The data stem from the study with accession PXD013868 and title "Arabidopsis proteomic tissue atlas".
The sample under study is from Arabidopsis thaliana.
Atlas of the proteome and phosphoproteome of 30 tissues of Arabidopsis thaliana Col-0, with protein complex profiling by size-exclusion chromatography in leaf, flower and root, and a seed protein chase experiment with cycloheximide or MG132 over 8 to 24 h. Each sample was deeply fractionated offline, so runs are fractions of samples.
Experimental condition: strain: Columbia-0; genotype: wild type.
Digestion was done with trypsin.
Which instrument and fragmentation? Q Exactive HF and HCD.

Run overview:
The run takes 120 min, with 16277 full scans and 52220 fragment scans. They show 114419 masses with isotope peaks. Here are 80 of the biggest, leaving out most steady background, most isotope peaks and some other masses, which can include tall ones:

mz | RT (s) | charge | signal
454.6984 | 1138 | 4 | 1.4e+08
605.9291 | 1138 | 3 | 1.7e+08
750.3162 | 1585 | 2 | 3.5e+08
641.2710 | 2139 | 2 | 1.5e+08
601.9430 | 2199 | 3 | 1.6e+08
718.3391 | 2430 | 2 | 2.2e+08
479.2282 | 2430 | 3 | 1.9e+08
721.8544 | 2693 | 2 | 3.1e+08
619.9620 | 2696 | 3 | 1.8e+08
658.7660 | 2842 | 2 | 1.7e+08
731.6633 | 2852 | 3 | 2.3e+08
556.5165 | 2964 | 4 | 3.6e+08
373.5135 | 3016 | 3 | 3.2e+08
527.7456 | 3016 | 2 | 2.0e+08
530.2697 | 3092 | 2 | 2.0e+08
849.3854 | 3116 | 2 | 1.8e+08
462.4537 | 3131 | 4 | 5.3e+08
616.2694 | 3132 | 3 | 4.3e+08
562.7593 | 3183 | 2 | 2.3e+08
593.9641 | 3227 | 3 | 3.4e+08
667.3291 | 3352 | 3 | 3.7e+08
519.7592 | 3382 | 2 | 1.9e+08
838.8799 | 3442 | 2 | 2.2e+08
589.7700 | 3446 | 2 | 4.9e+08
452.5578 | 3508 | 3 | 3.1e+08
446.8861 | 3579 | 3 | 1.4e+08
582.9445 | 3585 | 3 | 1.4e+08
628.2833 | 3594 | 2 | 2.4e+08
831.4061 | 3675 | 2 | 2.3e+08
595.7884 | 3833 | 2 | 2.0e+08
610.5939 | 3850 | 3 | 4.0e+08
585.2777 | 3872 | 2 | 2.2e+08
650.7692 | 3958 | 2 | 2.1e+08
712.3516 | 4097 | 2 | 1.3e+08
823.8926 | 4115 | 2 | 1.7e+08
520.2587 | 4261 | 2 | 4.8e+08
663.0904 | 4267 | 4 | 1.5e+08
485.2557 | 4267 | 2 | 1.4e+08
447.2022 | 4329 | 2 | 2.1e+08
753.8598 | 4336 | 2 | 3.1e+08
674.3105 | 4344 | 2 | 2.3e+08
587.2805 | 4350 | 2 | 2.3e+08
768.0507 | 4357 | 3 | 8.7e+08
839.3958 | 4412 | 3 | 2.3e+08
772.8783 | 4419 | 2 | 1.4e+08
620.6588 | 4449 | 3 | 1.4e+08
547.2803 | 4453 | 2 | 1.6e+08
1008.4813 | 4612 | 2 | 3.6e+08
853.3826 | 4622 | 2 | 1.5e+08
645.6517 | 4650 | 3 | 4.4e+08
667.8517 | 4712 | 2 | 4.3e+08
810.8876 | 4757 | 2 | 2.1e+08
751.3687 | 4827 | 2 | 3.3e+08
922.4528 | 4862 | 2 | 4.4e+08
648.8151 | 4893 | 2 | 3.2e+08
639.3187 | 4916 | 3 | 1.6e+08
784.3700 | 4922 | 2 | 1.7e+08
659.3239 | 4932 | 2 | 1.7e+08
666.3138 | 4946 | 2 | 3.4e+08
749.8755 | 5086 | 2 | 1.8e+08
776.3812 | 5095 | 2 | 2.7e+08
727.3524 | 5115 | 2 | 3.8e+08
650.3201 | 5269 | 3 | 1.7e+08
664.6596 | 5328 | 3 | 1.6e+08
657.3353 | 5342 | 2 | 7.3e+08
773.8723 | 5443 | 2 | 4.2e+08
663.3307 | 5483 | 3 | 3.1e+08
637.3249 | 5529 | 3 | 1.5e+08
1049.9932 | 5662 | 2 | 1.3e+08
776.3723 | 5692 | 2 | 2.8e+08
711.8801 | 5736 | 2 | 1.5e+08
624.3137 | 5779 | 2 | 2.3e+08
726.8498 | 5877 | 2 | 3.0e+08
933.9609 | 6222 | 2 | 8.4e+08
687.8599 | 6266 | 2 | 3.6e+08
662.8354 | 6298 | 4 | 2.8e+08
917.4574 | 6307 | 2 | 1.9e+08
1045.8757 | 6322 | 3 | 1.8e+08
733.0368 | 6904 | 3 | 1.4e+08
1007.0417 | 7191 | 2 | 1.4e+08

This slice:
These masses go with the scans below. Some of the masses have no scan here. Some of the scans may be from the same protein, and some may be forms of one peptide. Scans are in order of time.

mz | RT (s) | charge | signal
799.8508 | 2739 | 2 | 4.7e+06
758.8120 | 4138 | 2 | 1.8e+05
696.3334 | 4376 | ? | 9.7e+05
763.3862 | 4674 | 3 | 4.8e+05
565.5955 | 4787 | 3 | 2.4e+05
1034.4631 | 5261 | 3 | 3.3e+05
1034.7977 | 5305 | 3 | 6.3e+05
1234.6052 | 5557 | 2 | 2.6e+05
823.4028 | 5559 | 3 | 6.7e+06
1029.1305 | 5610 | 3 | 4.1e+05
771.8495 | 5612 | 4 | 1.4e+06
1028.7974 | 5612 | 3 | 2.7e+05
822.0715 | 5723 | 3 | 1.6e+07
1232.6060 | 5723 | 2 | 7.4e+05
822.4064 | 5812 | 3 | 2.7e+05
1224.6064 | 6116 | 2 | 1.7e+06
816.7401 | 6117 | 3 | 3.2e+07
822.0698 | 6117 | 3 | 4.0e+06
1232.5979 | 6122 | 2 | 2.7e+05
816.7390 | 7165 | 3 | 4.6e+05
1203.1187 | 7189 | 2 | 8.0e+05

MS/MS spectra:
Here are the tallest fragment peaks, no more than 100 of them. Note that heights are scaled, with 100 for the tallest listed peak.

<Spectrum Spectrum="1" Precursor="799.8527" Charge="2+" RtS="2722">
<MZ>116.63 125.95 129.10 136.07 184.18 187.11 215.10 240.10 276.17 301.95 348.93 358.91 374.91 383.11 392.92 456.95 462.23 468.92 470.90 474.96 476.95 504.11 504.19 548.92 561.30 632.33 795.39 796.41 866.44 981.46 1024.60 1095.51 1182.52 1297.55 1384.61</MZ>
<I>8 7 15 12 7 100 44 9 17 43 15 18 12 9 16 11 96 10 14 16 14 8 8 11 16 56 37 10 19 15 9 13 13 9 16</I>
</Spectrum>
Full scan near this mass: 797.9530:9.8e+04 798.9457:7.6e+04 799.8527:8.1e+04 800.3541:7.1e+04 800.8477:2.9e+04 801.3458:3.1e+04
Proposed peptides:
  DVSDSNDAYAVGETR - 0.99
Fragment assignments:
m/z 187.11: a2
m/z 462.23: y4
m/z 632.33: y6
m/z 215.10: b2
m/z 795.39: y7
m/z 866.44: y8
m/z 276.17: y2
m/z 561.30: y5
m/z 1384.61: y13
m/z 981.46: y9
m/z 1095.51: y10
m/z 1182.52: y11
m/z 136.07: Y immonium
m/z 1297.55: y12
m/z 504.19: b5

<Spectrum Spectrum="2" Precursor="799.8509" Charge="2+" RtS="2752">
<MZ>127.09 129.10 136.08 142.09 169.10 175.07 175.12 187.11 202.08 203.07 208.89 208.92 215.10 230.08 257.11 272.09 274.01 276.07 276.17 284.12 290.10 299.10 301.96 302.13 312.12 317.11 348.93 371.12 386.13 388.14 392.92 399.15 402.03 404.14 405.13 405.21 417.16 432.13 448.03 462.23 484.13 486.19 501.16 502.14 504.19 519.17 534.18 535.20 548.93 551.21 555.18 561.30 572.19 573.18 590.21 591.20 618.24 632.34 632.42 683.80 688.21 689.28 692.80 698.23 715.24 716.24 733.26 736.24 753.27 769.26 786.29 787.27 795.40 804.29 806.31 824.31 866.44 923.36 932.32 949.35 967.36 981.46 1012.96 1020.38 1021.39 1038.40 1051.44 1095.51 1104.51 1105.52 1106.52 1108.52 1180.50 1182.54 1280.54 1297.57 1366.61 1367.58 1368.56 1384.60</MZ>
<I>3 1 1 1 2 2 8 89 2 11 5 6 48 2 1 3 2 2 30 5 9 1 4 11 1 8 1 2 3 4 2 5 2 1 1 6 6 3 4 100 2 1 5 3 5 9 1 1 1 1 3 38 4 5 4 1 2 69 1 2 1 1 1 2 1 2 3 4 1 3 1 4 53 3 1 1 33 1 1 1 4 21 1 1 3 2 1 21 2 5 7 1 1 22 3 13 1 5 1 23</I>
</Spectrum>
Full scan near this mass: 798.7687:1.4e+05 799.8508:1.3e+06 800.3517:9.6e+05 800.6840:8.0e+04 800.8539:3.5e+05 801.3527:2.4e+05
The same precursor as scan 1. Shared peaks include that scan's y6, y7, y8, y9, y10, y11, y12 and y13.
Proposed peptides:
  DVSDSNDAYAVGETR - 0.99
Fragment assignments:
m/z 462.23: y4
m/z 187.11: a2
m/z 632.34: y6
m/z 795.40: y7
m/z 215.10: b2
m/z 561.30: y5
m/z 866.44: y8
m/z 276.17: y2
m/z 1384.60: y13
m/z 1182.54: y11
m/z 981.46: y9
m/z 1095.51: y10
m/z 1297.57: y12
m/z 302.13: b3
m/z 203.07: internal SD
m/z 290.10: internal SDS
m/z 175.12: y1
m/z 317.11: internal DSN
m/z 405.21: y3
m/z 417.16: b4
m/z 504.19: b5
m/z 284.12: b3-H2O
m/z 399.15: b4-H2O
m/z 1367.58: y13-NH3
m/z 787.27: b8-NH3
m/z 388.14: internal SNDA
m/z 967.36: b9
m/z 733.26: b7
m/z 432.13: internal DSND
m/z 272.09: internal SDS-H2O
m/z 1280.54: y12-NH3
m/z 716.24: b7-NH3
m/z 1038.40: b10
m/z 230.08: internal ND
m/z 175.07: internal SD-CO
m/z 202.08: internal SN
m/z 683.80: y13-H2O++
m/z 618.24: b6
m/z 404.14: internal SDSN
m/z 299.10: internal DSN-H2O
m/z 786.29: b8-H2O
m/z 136.08: Y immonium
m/z 949.35: b9-H2O
m/z 692.80: y13++

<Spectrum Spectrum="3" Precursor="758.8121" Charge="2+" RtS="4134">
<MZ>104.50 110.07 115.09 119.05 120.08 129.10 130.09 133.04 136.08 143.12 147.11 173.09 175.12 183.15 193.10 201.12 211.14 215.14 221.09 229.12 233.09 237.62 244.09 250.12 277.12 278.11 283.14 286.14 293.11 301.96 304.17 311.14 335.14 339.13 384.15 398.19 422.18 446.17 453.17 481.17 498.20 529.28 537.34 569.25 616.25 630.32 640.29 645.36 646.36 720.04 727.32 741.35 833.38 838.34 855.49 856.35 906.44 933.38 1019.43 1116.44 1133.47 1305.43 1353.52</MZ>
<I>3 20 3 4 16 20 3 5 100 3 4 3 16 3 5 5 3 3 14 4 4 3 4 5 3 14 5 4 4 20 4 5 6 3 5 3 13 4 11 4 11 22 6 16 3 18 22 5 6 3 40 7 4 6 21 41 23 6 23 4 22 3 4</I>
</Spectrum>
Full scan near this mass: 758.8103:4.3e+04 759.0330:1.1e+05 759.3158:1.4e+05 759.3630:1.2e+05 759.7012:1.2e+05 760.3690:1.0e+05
Proposed peptides:
  YGYNYESAFC[Carbamidomethyl]SR - 0.99
Fragment assignments:
m/z 136.08: Y immonium
m/z 856.35: y7
m/z 727.32: y6
m/z 1019.43: y8
m/z 1133.47: y9
m/z 640.29: y5
m/z 175.12: y1
m/z 569.25: y4
m/z 120.08: F immonium
m/z 278.11: internal YN
m/z 221.09: b2
m/z 422.18: y3
m/z 498.20: b4
m/z 838.34: y7-H2O
m/z 193.10: a2
m/z 384.15: b3
m/z 133.04: C(cam) immonium
m/z 250.12: internal YN-CO
m/z 1116.44: y9-NH3
m/z 293.11: internal YE
m/z 481.17: b4-NH3

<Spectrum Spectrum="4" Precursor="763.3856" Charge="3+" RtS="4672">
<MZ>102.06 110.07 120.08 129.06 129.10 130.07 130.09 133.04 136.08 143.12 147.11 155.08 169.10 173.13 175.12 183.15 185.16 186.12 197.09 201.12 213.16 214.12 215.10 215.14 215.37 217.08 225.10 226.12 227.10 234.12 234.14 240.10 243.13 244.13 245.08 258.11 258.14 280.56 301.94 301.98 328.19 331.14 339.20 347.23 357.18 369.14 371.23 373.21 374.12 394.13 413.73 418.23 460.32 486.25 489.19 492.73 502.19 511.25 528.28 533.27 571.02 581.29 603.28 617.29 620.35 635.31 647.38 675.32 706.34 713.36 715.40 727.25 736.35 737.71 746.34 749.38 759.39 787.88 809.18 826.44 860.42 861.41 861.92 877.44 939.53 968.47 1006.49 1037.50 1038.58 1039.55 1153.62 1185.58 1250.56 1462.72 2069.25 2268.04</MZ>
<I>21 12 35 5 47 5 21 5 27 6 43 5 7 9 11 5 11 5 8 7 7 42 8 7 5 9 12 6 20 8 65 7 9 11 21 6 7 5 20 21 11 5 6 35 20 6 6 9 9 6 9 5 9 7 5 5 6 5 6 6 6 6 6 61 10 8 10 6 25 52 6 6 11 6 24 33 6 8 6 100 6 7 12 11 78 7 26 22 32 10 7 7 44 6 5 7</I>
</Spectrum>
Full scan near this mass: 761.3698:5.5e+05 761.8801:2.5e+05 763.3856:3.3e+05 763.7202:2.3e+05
Proposed peptides:
  RLEEQGILVDEEQEC[Carbamidomethyl]LLSK - 0.99
Fragment assignments:
m/z 826.44: b7
m/z 939.53: b8
m/z 234.14: y2
m/z 713.36: b6
m/z 129.10: y1-H2O
m/z 1250.56: y10
m/z 147.11: y1
m/z 347.23: y3
m/z 749.38: y6
m/z 1038.58: b9
m/z 1006.49: y8
m/z 130.09: y1-NH3
m/z 102.06: E immonium
m/z 245.08: internal DE
m/z 357.18: b6++
m/z 877.44: y7
m/z 328.19: internal LVD
m/z 185.16: internal LV-CO
m/z 620.35: y5
m/z 243.13: internal LE
m/z 374.12: internal DEE
m/z 217.08: internal DE-CO
m/z 460.32: y4
m/z 173.13: internal LS-CO
m/z 413.73: b7++
m/z 215.10: internal VD
m/z 213.16: internal LV
m/z 1153.62: b10
m/z 215.14: internal LE-CO
m/z 201.12: internal LS
m/z 240.10: internal EQ-H2O
m/z 258.11: internal EQ
m/z 528.28: b4
m/z 1462.72: y12
m/z 675.32: y11++
m/z 860.42: y7-NH3
m/z 511.25: b4-NH3
m/z 133.04: C(cam) immonium

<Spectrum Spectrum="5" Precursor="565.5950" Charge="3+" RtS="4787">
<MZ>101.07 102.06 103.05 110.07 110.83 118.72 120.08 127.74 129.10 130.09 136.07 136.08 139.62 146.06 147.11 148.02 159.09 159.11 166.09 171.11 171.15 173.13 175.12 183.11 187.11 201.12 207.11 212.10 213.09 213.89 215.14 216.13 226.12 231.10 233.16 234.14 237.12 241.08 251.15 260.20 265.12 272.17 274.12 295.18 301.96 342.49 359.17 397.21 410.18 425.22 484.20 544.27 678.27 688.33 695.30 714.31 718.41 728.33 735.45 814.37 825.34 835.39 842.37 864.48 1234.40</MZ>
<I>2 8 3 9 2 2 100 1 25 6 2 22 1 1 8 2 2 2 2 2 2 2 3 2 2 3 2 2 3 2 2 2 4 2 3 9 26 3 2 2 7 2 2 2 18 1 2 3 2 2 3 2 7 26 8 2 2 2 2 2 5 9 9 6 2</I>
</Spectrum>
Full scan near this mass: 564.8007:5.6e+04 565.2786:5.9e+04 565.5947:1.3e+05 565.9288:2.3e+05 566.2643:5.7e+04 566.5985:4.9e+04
Proposed peptides:
  EEDKPNFFGSFYSK - 0.90
Fragment assignments:
m/z 120.08: F immonium
m/z 688.33: y6
m/z 129.10: y1-H2O
m/z 136.08: Y immonium
m/z 842.37: b7-H2O
m/z 835.39: y7
m/z 234.14: y2
m/z 147.11: y1
m/z 695.30: b6-H2O
m/z 102.06: a1
m/z 130.09: y1-NH3
m/z 397.21: y3
m/z 484.20: b4-H2O
m/z 241.08: b2-H2O
m/z 544.27: y4
m/z 359.17: internal PNF
m/z 216.13: y2-H2O
m/z 212.10: internal PN
m/z 231.10: a2

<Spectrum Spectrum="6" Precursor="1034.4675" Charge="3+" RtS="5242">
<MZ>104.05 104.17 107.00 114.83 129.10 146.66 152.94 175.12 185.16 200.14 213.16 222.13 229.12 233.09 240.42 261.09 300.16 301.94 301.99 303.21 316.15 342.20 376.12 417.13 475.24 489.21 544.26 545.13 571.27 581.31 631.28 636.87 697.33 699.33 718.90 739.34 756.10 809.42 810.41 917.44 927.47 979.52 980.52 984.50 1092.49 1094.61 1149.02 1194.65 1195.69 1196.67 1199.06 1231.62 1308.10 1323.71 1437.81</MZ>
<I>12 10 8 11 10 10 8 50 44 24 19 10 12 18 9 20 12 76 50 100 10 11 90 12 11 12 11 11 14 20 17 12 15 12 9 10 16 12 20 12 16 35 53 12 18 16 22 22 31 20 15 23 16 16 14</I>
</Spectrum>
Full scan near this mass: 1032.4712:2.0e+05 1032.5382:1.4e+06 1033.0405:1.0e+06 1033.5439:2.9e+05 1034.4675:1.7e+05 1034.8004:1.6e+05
Proposed peptides:
  MEDLSEVITSAEFHPTHC[Carbamidomethyl]NM[Oxidation]LAYSSSK with an M+1 precursor - 0.60
Fragment assignments:
m/z 376.12: b3
m/z 1149.02: y20++
m/z 261.09: b2
m/z 233.09: a2
m/z 1092.49: y19++
m/z 571.27: y5
m/z 917.44: b8
m/z 489.21: b4
m/z 104.05: M immonium
m/z 129.10: y1-H2O

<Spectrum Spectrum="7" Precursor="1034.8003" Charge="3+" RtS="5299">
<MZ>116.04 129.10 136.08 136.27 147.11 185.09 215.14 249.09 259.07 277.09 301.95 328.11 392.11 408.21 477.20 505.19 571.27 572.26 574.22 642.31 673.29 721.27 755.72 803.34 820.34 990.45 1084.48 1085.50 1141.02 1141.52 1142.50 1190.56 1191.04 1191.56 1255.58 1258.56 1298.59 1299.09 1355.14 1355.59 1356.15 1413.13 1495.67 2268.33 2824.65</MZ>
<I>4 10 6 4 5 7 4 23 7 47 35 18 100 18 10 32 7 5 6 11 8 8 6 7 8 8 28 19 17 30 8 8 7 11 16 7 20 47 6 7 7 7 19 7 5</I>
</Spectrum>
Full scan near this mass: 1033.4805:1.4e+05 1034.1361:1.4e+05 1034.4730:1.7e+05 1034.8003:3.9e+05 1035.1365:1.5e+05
Proposed peptides:
  M[Oxidation]EDLSEVITSAEFHPTHC[Carbamidomethyl]NMLAYSSSK with an M+2 precursor - 0.90
Fragment assignments:
m/z 392.11: b3
m/z 1299.09: y23++ isotope
m/z 277.09: b2
m/z 505.19: b4
m/z 1141.52: y20++ isotope
m/z 1084.48: y19++
m/z 249.09: a2
m/z 1298.59: y23++
m/z 1495.67: y13
m/z 328.11: b3-CH4SO
m/z 408.21: y4
m/z 1141.02: y20++
m/z 642.31: y6
m/z 477.20: a4
m/z 129.10: y1-H2O
m/z 990.45: y17++
m/z 1190.56: y21++
m/z 820.34: b7
m/z 1142.50: y10-H2O
m/z 721.27: b6
m/z 571.27: y5
m/z 259.07: b2-H2O
m/z 136.08: Y immonium
m/z 1355.14: y24++
m/z 574.22: b5-H2O
m/z 147.11: y1
m/z 215.14: internal IT

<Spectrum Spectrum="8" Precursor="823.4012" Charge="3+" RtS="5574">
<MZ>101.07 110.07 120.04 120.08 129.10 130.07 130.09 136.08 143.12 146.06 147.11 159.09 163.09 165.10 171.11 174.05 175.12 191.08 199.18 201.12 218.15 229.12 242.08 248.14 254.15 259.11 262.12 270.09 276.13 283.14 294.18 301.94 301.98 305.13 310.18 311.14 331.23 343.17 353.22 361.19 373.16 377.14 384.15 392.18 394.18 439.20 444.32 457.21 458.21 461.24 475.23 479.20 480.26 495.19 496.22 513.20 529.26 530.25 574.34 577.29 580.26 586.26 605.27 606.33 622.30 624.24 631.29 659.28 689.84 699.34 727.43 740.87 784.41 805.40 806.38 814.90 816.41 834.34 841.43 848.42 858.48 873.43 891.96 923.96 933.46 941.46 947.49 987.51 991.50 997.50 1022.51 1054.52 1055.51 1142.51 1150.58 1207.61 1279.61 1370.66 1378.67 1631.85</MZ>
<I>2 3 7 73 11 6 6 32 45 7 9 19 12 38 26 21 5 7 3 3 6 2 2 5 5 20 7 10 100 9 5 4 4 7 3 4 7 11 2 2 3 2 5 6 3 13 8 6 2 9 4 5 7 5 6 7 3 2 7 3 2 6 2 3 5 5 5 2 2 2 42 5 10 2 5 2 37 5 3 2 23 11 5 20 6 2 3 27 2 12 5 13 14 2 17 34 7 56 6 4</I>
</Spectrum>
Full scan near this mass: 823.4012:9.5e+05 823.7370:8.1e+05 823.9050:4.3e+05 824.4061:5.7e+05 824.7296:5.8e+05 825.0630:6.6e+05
Proposed peptides:
  GIW[Trp->Kynurenin]NFTNPGVVSHNEILEM[Oxidation]YK - 0.90
Fragment assignments:
m/z 120.08: F immonium
m/z 143.12: a2
m/z 816.41: y14++
m/z 136.08: Y immonium
m/z 171.11: b2
m/z 923.96: y16++
m/z 159.09: W immonium
m/z 1055.51: y8
m/z 1054.52: y18++
m/z 997.50: y17++
m/z 129.10: y1-H2O
m/z 343.17: b3-H2O
m/z 873.43: y15++
m/z 784.41: y14-CH4SO++
m/z 147.11: y1
m/z 1279.61: y10
m/z 1378.67: y11
m/z 586.26: y4
m/z 457.21: y3
m/z 130.09: y1-NH3
m/z 933.46: b17-NH3++
m/z 631.29: y10-H2O++
m/z 1022.51: y18-CH4SO++
m/z 891.96: y16-CH4SO++
m/z 254.15: internal PGV
m/z 622.30: b5
m/z 475.23: b4
m/z 310.18: y2
m/z 110.07: H immonium
m/z 841.43: y15-CH4SO++
m/z 353.22: internal PGVV
m/z 689.84: y11++
m/z 605.27: b5-NH3
m/z 941.46: y7
m/z 361.19: b3
m/z 458.21: b4-NH3
m/z 699.34: y5

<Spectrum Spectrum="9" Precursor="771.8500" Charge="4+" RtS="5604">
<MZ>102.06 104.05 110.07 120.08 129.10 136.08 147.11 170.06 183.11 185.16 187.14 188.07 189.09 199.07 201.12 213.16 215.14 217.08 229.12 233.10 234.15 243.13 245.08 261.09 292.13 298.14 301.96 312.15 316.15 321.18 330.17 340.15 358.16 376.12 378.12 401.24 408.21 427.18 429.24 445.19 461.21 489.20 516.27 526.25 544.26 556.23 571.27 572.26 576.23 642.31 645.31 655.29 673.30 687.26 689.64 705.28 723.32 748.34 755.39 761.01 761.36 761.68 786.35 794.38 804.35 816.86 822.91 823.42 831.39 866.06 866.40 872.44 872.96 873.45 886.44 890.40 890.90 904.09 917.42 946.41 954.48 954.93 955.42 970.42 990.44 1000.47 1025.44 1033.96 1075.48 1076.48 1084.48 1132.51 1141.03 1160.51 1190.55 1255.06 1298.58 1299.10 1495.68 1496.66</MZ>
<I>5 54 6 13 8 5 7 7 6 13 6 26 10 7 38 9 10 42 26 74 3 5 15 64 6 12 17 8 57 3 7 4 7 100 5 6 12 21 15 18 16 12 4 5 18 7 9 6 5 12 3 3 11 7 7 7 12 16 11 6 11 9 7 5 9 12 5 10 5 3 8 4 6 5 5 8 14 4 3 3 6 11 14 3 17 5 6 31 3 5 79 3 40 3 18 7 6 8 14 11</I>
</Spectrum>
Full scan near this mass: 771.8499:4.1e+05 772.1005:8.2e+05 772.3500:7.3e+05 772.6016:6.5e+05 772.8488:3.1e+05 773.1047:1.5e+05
Proposed peptides:
  MEDLSEVITSAEFHPTHC[Carbamidomethyl]NMLAYSSSK - 0.99
Fragment assignments:
m/z 376.12: b3
m/z 1084.48: y19++
m/z 233.10: a2
m/z 261.09: b2
m/z 316.15: internal DLS
m/z 104.05: M immonium
m/z 217.08: internal SE
m/z 1141.03: y20++
m/z 201.12: internal LS
m/z 1033.96: y18++
m/z 229.12: internal DL
m/z 445.19: internal EDLS
m/z 1190.55: y21++
m/z 990.44: y17++
m/z 461.21: a4
m/z 748.34: y13++
m/z 429.24: internal LSEV
m/z 245.08: internal ED
m/z 955.42: y16++ isotope
m/z 890.90: y15++ isotope
m/z 1495.68: y13
m/z 120.08: F immonium
m/z 185.16: internal VI-CO
m/z 723.32: y19+++
m/z 298.14: internal DLS-H2O
m/z 408.21: y4
m/z 489.20: b4
m/z 642.31: y6
m/z 816.86: y14++
m/z 755.39: y7
m/z 954.93: y16++
m/z 215.14: internal IT
m/z 189.09: internal TS
m/z 213.16: internal VI
m/z 571.27: y5
m/z 804.35: b7
m/z 866.40: y23+++ isotope
m/z 312.15: internal LSE-H2O
m/z 890.40: y15++
m/z 129.10: y1-H2O
m/z 199.07: internal SE-H2O
m/z 689.64: y18+++
m/z 330.17: internal LSE
m/z 705.28: b6
m/z 786.35: b14-H2O++
m/z 687.26: b6-H2O
m/z 358.16: internal EDL
m/z 147.11: y1
m/z 1255.06: y22++
m/z 1298.58: y23++
m/z 401.24: internal VITS
m/z 187.14: internal IT-CO
m/z 761.01: y20+++
m/z 110.07: H immonium
m/z 1025.44: y18-NH3++
m/z 183.11: internal LS-H2O
m/z 136.08: Y immonium
m/z 576.23: b5
m/z 1000.47: y9
m/z 886.44: y8
m/z 102.06: E immonium
m/z 340.15: internal EDL-H2O
m/z 321.18: y3
m/z 1160.51: y10
m/z 234.15: y2
m/z 917.42: b8
m/z 866.06: y23+++
m/z 1132.51: y20-NH3++
m/z 1075.48: y19-H2O++
m/z 946.41: y16-NH3++

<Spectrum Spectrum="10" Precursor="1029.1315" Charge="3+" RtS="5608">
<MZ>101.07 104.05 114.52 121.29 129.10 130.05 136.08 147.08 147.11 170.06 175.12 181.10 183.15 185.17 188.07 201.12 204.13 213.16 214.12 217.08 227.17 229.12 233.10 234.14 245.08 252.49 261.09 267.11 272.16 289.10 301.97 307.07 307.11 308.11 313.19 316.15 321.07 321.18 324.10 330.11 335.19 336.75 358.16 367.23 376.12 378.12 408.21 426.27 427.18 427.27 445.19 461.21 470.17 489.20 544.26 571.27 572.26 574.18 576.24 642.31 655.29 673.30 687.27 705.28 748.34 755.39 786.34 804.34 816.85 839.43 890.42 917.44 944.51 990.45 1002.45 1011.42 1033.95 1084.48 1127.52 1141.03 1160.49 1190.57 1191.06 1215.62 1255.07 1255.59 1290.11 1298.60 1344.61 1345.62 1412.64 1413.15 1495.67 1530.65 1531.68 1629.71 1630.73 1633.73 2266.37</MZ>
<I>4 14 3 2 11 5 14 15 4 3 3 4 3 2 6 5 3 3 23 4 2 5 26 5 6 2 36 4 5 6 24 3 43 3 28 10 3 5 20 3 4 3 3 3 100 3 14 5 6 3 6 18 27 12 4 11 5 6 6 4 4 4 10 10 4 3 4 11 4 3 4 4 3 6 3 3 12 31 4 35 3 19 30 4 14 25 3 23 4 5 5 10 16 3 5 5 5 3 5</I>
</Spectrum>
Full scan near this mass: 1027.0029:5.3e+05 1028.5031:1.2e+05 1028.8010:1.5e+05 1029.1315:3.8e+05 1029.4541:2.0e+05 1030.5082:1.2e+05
Proposed peptides:
  MEDLSEVITSAEFHPTHC[Carbamidomethyl]NMLAYSSSK with an M+1 precursor - 0.99
Fragment assignments:
m/z 376.12: b3
m/z 261.09: b2
m/z 1141.03: y20++
m/z 1084.48: y19++
m/z 233.10: a2
m/z 1298.60: y23++
m/z 1190.57: y21++
m/z 461.21: a4
m/z 1495.67: y13
m/z 1255.07: y22++
m/z 104.05: M immonium
m/z 136.08: Y immonium
m/z 408.21: y4
m/z 1033.95: y18++
m/z 489.20: b4
m/z 804.34: b7
m/z 571.27: y5
m/z 129.10: y1-H2O
m/z 316.15: internal DLS
m/z 687.27: b6-H2O
m/z 705.28: b6
m/z 1413.15: y25++ isotope
m/z 990.45: y17++
m/z 445.19: internal EDLS
m/z 245.08: internal ED
m/z 576.24: b5
m/z 201.12: internal LS
m/z 234.14: y2
m/z 1412.64: y25++
m/z 229.12: internal DL
m/z 321.18: y3
m/z 786.34: b7-H2O
m/z 890.42: y15++
m/z 217.08: internal SE
m/z 917.44: b8
m/z 816.85: y14++
m/z 748.34: y13++
m/z 147.11: y1
m/z 642.31: y6
m/z 358.16: internal EDL
m/z 1160.49: y10
m/z 755.39: y7
m/z 213.16: internal VI
m/z 185.17: internal VI-CO

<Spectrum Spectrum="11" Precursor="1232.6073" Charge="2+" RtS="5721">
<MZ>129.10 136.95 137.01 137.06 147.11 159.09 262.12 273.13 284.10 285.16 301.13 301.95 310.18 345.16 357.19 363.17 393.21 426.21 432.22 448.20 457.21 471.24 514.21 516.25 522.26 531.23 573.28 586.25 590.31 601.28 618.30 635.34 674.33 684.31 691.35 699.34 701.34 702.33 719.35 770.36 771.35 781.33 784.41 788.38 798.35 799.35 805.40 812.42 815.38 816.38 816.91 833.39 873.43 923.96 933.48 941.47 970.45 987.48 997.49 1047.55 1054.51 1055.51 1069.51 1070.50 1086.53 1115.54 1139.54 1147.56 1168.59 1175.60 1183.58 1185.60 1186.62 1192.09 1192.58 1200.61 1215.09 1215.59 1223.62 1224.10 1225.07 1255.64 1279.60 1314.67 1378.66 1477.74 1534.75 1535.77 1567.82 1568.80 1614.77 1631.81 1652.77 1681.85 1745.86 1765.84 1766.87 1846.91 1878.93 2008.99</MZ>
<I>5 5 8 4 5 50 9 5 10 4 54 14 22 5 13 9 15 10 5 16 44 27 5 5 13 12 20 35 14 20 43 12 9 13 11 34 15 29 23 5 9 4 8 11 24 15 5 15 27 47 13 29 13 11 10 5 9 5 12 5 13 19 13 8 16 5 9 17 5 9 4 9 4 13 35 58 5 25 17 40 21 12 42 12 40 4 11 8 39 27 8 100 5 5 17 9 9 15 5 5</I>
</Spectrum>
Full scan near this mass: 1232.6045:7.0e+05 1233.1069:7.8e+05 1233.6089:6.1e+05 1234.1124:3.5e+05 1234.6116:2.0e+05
Compared with scan 8, this peptide measures about 3.98 Da lighter. The peaks in common include scan 8's y7, y8, y10, y11, y15++, y16++, y17++ and y18++. Moved by the same mass: scan 8's b5 to 618.30.
Proposed peptides:
  GIWNFTNPGVVSHNEILEM[Oxidation]YK - 0.99
Fragment assignments:
m/z 1631.81: y14
m/z 1200.61: precursor-CH4SO++
m/z 301.13: internal WN
m/z 159.09: W immonium
m/z 457.21: y3
m/z 618.30: b5
m/z 1279.60: y10
m/z 1378.66: y11
m/z 1224.10: precursor-NH3++
m/z 1567.82: y14-CH4SO
m/z 586.25: y4
m/z 1192.58: y9
m/z 699.34: y5
m/z 833.39: b7
m/z 702.33: b6-NH3
m/z 471.24: b4
m/z 815.38: b7-H2O
m/z 719.35: b6
m/z 310.18: y2
m/z 601.28: b5-NH3
m/z 1055.51: y8
m/z 1745.86: y15
m/z 1147.56: y19++
m/z 1223.62: precursor-H2O++
m/z 448.20: internal WNF
m/z 1086.53: b10
m/z 1846.91: y16
m/z 812.42: y6
m/z 701.34: b6-H2O
m/z 393.21: y3-CH4SO
m/z 590.31: a5
m/z 873.43: y15++
m/z 1069.51: b10-NH3
m/z 357.19: b3
m/z 1054.51: y18++
m/z 522.26: y4-CH4SO
m/z 1314.67: y11-CH4SO
m/z 635.34: y5-CH4SO
m/z 997.49: y17++
m/z 923.96: y16++
m/z 1534.75: y13
m/z 691.35: a6
m/z 363.17: internal NFT
m/z 262.12: internal NF
m/z 970.45: b9-NH3
m/z 1185.60: b11
m/z 1765.84: b16
m/z 1614.77: y14-NH3
m/z 805.40: a7
m/z 941.47: y7
m/z 1168.59: b11-NH3
m/z 1652.77: b15
m/z 1878.93: b17
m/z 147.11: y1
m/z 345.16: internal NFT-H2O
m/z 1681.85: y15-CH4SO
m/z 273.13: internal WN-CO
m/z 987.48: b9
m/z 129.10: y1-H2O
m/z 1477.74: y12

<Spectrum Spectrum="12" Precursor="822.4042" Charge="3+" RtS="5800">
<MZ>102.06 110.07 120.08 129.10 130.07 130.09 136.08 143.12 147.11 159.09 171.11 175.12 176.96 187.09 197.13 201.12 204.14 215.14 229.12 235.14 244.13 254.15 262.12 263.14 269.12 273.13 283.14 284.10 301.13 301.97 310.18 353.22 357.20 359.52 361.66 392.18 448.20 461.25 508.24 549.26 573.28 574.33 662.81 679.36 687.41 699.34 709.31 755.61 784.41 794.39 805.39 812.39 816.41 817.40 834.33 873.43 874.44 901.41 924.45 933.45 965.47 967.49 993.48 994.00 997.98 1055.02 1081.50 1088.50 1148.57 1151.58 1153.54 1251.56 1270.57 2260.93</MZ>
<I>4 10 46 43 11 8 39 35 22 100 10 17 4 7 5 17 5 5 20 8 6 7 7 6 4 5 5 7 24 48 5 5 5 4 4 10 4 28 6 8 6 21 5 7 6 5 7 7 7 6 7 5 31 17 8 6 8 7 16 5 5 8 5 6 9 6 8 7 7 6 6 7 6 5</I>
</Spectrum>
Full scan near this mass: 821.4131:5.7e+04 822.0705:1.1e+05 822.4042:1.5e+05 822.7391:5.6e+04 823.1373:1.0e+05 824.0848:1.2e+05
Relative to scan 11, this peptide measures about 0.99 Da heavier. Recurring here: that scan's y1, y2 and y5. Moved by the same mass, divided by the ion's charge: scan 11's y16++ to 924.45, y17++ to 997.98, y18++ to 1055.02.
Proposed peptides:
  GIWNFTN[Deamidated]PGVVSHNEILEM[Oxidation]YK - 0.50
  GIWNFTNPGVVSHNEILEM[Oxidation]YK with an M+1 precursor - 0.20
The 1 Da shift has two readings: isotope or deamidation.
Fragment assignments (best match):
m/z 159.09: W immonium
m/z 120.08: F immonium
m/z 129.10: y1-H2O
m/z 136.08: Y immonium
m/z 143.12: a2
m/z 816.41: y14++
m/z 147.11: y1
m/z 924.45: y16++
m/z 110.07: H immonium
m/z 171.11: b2
m/z 997.98: y17++
m/z 130.09: y1-NH3
m/z 254.15: internal PGV
m/z 784.41: y14-CH4SO++
m/z 1055.02: y18++
m/z 699.34: y5
m/z 310.18: y2
m/z 353.22: internal PGVV
m/z 102.06: E immonium
m/z 448.20: internal WNF

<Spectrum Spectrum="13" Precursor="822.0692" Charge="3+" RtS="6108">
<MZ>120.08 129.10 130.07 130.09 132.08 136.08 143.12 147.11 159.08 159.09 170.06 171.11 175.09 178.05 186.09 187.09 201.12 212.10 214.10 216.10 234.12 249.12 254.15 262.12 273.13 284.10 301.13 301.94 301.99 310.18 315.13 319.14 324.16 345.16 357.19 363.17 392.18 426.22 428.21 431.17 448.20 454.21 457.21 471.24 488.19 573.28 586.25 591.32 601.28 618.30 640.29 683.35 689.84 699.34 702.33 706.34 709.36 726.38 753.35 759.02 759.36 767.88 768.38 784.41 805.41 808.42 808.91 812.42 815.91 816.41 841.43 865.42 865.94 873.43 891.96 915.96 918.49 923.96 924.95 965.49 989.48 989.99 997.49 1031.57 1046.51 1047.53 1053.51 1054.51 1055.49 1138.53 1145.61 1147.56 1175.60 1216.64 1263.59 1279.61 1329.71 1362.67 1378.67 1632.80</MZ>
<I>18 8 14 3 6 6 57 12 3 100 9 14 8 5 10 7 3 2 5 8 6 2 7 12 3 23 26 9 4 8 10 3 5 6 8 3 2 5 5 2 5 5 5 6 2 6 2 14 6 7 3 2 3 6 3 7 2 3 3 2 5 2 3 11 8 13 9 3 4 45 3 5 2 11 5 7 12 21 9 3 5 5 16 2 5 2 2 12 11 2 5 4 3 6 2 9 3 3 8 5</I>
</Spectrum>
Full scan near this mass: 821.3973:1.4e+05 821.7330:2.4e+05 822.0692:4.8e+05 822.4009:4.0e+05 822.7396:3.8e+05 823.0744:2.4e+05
The same neutral mass as scan 11, in a different charge state, but 6 min later. The peaks in common include scan 11's y8, y10, y11, y15++, y16++, y17++, y18++ and y19++.
Proposed peptides:
  GIWNFTNPGVVSHNEILEM[Oxidation]YK - 0.99
Fragment assignments:
m/z 159.09: W immonium
m/z 143.12: a2
m/z 816.41: y14++
m/z 301.13: internal WN
m/z 923.96: y16++
m/z 120.08: F immonium
m/z 997.49: y17++
m/z 171.11: b2
m/z 1054.51: y18++
m/z 147.11: y1
m/z 262.12: internal NF
m/z 873.43: y15++
m/z 784.41: y14-CH4SO++
m/z 1055.49: y8
m/z 1279.61: y10
m/z 310.18: y2
m/z 129.10: y1-H2O
m/z 216.10: internal TN
m/z 357.19: b3
m/z 1378.67: y11
m/z 254.15: internal PGV
m/z 618.30: b5
m/z 234.12: internal NF-CO
m/z 471.24: b4
m/z 136.08: Y immonium
m/z 601.28: b5-NH3
m/z 345.16: internal NFT-H2O
m/z 699.34: y5
m/z 457.21: y3
m/z 759.36: y13-NH3++
m/z 891.96: y16-CH4SO++
m/z 448.20: internal WNF
m/z 454.21: b4-NH3
m/z 1147.56: y19++
m/z 841.43: y15-CH4SO++
m/z 689.84: y11++
m/z 702.33: b6-NH3
m/z 273.13: internal WN-CO
m/z 812.42: y6
m/z 130.09: y1-NH3
m/z 965.49: y17-CH4SO++
m/z 363.17: internal NFT
m/z 768.38: y13++ isotope
m/z 586.25: y4
m/z 249.12: internal FT
m/z 212.10: internal NP
m/z 1138.53: y19-H2O++
m/z 767.88: y13++

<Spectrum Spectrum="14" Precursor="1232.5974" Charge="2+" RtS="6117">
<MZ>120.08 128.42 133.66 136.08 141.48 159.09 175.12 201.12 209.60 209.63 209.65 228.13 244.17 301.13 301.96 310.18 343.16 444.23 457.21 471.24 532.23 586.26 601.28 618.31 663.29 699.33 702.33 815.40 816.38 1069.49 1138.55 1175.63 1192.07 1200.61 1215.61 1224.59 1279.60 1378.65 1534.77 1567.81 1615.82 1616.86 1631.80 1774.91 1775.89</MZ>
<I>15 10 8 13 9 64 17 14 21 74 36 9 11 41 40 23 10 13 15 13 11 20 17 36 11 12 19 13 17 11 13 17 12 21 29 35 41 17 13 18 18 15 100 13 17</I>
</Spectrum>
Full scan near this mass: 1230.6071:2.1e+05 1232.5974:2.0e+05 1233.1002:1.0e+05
Same neutral mass as scan 13, at another charge and at about the same time. Shared peaks include that scan's b4, b5, y2, y3, y4, y5, y10 and y11.
Proposed peptides:
  GIWNFTNPGVVSHNEILEM[Oxidation]YK - 0.99
Fragment assignments:
m/z 1631.80: y14
m/z 159.09: W immonium
m/z 1279.60: y10
m/z 301.13: internal WN
m/z 618.31: b5
m/z 1215.61: y10-CH4SO
m/z 310.18: y2
m/z 1200.61: precursor-CH4SO++
m/z 586.26: y4
m/z 702.33: b6-NH3
m/z 1567.81: y14-CH4SO
m/z 1378.65: y11
m/z 816.38: b7-NH3
m/z 601.28: b5-NH3
m/z 457.21: y3
m/z 120.08: F immonium
m/z 1534.77: y13
m/z 1138.55: y19-H2O++
m/z 471.24: b4
m/z 136.08: Y immonium
m/z 699.33: y5
m/z 1069.49: b19-NH3++

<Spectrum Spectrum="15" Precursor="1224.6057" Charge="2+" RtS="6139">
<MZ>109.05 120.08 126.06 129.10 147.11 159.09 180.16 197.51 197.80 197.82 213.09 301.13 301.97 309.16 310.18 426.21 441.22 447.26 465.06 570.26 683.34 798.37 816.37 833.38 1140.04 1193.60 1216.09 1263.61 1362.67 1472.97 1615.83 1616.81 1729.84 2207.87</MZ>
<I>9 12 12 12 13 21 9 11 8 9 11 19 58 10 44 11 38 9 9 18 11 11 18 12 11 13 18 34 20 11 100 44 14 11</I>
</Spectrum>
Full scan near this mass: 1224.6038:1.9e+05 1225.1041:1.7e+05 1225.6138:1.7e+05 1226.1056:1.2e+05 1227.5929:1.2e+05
Against scan 14, this peptide measures about 15.98 Da lighter. Recurring here: scan 14's y2. Moved by the same mass: that scan's y3 to 441.22, y4 to 570.26, y5 to 683.34, y10 to 1263.61, y11 to 1362.67.
Proposed peptides:
  GIWNFTNPGVVSHNEILEMYK - 0.90
Fragment assignments:
m/z 1615.83: y14
m/z 310.18: y2
m/z 441.22: y3
m/z 1263.61: y10
m/z 159.09: W immonium
m/z 1362.67: y11
m/z 301.13: internal WN
m/z 816.37: b7-NH3
m/z 1216.09: precursor-NH3++
m/z 570.26: y4
m/z 1729.84: y15
m/z 147.11: y1
m/z 120.08: F immonium
m/z 833.38: b7
m/z 129.10: y1-H2O
m/z 683.34: y5

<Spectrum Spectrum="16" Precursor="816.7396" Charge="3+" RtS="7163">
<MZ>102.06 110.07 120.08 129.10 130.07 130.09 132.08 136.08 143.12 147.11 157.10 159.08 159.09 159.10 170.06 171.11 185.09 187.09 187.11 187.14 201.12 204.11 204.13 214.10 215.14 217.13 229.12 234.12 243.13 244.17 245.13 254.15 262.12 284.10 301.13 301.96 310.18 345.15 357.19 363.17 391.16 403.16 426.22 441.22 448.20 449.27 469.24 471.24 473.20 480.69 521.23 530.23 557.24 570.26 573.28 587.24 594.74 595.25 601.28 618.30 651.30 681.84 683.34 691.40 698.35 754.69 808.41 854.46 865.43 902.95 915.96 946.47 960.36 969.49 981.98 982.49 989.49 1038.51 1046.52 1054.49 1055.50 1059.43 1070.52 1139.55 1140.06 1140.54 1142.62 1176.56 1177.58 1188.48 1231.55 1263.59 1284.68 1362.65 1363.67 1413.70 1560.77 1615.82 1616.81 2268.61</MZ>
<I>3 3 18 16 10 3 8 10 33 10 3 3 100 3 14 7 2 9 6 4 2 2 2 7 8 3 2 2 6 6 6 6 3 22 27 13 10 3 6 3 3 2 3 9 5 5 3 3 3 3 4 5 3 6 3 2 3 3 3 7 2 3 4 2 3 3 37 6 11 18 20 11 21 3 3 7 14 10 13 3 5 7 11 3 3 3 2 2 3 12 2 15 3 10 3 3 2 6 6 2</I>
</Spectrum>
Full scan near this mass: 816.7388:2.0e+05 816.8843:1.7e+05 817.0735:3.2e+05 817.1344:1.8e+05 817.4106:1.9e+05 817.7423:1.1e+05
The same neutral mass as scan 15, at another charge, but 17 min later. Recurring here: that scan's y1, y2, y3, y4, y5, y10 and y14.
Proposed peptides:
  GIWNFTNPGVVSHNEILEMYK - 0.99
Fragment assignments:
m/z 159.09: W immonium
m/z 808.41: y14++
m/z 143.12: a2
m/z 301.13: internal WN
m/z 915.96: y16++
m/z 120.08: F immonium
m/z 129.10: y1-H2O
m/z 1263.59: y10
m/z 989.49: y17++
m/z 1046.52: y18++
m/z 865.43: y15++
m/z 147.11: y1
m/z 136.08: Y immonium
m/z 310.18: y2
m/z 441.22: y3
m/z 215.14: internal EI-CO
m/z 618.30: b5
m/z 171.11: b2
m/z 1616.81: y14 isotope
m/z 570.26: y4
m/z 243.13: internal EI
m/z 357.19: b3
m/z 254.15: internal PGV
m/z 187.11: internal VS
m/z 1615.82: y14
m/z 683.34: y5
m/z 363.17: internal NFT
m/z 102.06: E immonium
m/z 601.28: b5-NH3
m/z 345.15: internal NFT-H2O
m/z 471.24: b4
m/z 130.09: y1-NH3
m/z 1139.55: y19++
m/z 262.12: internal NF
m/z 681.84: y11++
m/z 110.07: H immonium
m/z 157.10: internal GV
m/z 234.12: internal NF-CO
m/z 1176.56: y9

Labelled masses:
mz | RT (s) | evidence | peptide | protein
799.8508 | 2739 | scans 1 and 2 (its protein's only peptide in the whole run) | DVSDSNDAYAVGETR | CRRSP13 (rests on one peptide)
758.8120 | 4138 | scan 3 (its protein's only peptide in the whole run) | YGYNYESAFC[Carbamidomethyl]SR | At5g40155 (rests on one peptide)
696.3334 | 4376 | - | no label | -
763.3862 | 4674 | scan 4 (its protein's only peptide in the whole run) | RLEEQGILVDEEQEC[Carbamidomethyl]LLSK | At4g01990 (rests on one peptide)
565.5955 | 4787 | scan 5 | EEDKPNFFGSFYSK | RHM2
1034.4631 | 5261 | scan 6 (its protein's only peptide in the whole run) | MEDLSEVITSAEFHPTHC[Carbamidomethyl]NM[Oxidation]LAYSSSK with an M+1 precursor (uncertain) | PP2AB1, if the peptide is right (rests on one peptide)
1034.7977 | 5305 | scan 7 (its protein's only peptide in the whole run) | M[Oxidation]EDLSEVITSAEFHPTHC[Carbamidomethyl]NMLAYSSSK with an M+2 precursor | PP2AB1 (rests on one peptide)
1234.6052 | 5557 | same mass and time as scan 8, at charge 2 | GIW[Trp->Kynurenin]NFTNPGVVSHNEILEM[Oxidation]YK | RHM2 (or a close relative)
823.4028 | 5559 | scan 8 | GIW[Trp->Kynurenin]NFTNPGVVSHNEILEM[Oxidation]YK | RHM2 (or a close relative)
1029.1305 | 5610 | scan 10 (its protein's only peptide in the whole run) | MEDLSEVITSAEFHPTHC[Carbamidomethyl]NMLAYSSSK with an M+1 precursor | PP2AB1 (rests on one peptide)
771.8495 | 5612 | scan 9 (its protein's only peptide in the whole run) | MEDLSEVITSAEFHPTHC[Carbamidomethyl]NMLAYSSSK | PP2AB1 (rests on one peptide)
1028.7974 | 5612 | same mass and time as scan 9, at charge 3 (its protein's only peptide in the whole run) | MEDLSEVITSAEFHPTHC[Carbamidomethyl]NMLAYSSSK | PP2AB1 (rests on one peptide)
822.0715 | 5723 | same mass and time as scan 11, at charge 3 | GIWNFTNPGVVSHNEILEM[Oxidation]YK | RHM2 (or a close relative)
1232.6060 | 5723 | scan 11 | GIWNFTNPGVVSHNEILEM[Oxidation]YK | RHM2 (or a close relative)
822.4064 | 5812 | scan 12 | GIWNFTN[Deamidated]PGVVSHNEILEM[Oxidation]YK (uncertain) | RHM2 (or a close relative), if the peptide is right
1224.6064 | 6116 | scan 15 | GIWNFTNPGVVSHNEILEMYK | RHM2 (or a close relative)
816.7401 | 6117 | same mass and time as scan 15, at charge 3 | GIWNFTNPGVVSHNEILEMYK | RHM2 (or a close relative)
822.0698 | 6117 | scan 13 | GIWNFTNPGVVSHNEILEM[Oxidation]YK | RHM2 (or a close relative)
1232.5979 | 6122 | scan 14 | GIWNFTNPGVVSHNEILEM[Oxidation]YK | RHM2 (or a close relative)
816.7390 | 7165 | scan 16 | GIWNFTNPGVVSHNEILEMYK | RHM2 (or a close relative)
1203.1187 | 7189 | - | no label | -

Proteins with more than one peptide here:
- Scans 5, 8, 11, 13, 14, 15 and 16: 2 peptides of Trifunctional UDP-glucose 4,6-dehydratase/UDP-4-keto-6-deoxy-D-glucose 3,5-epimerase/UDP-4-keto-L-rhamnose-reductase RHM2 (RHM2, Q9LPG6). These scans cover residues 503-516 and 587-607 of its 667 residues. 1 of the peptides could also come from a close relative. Scan 12 may belong here too.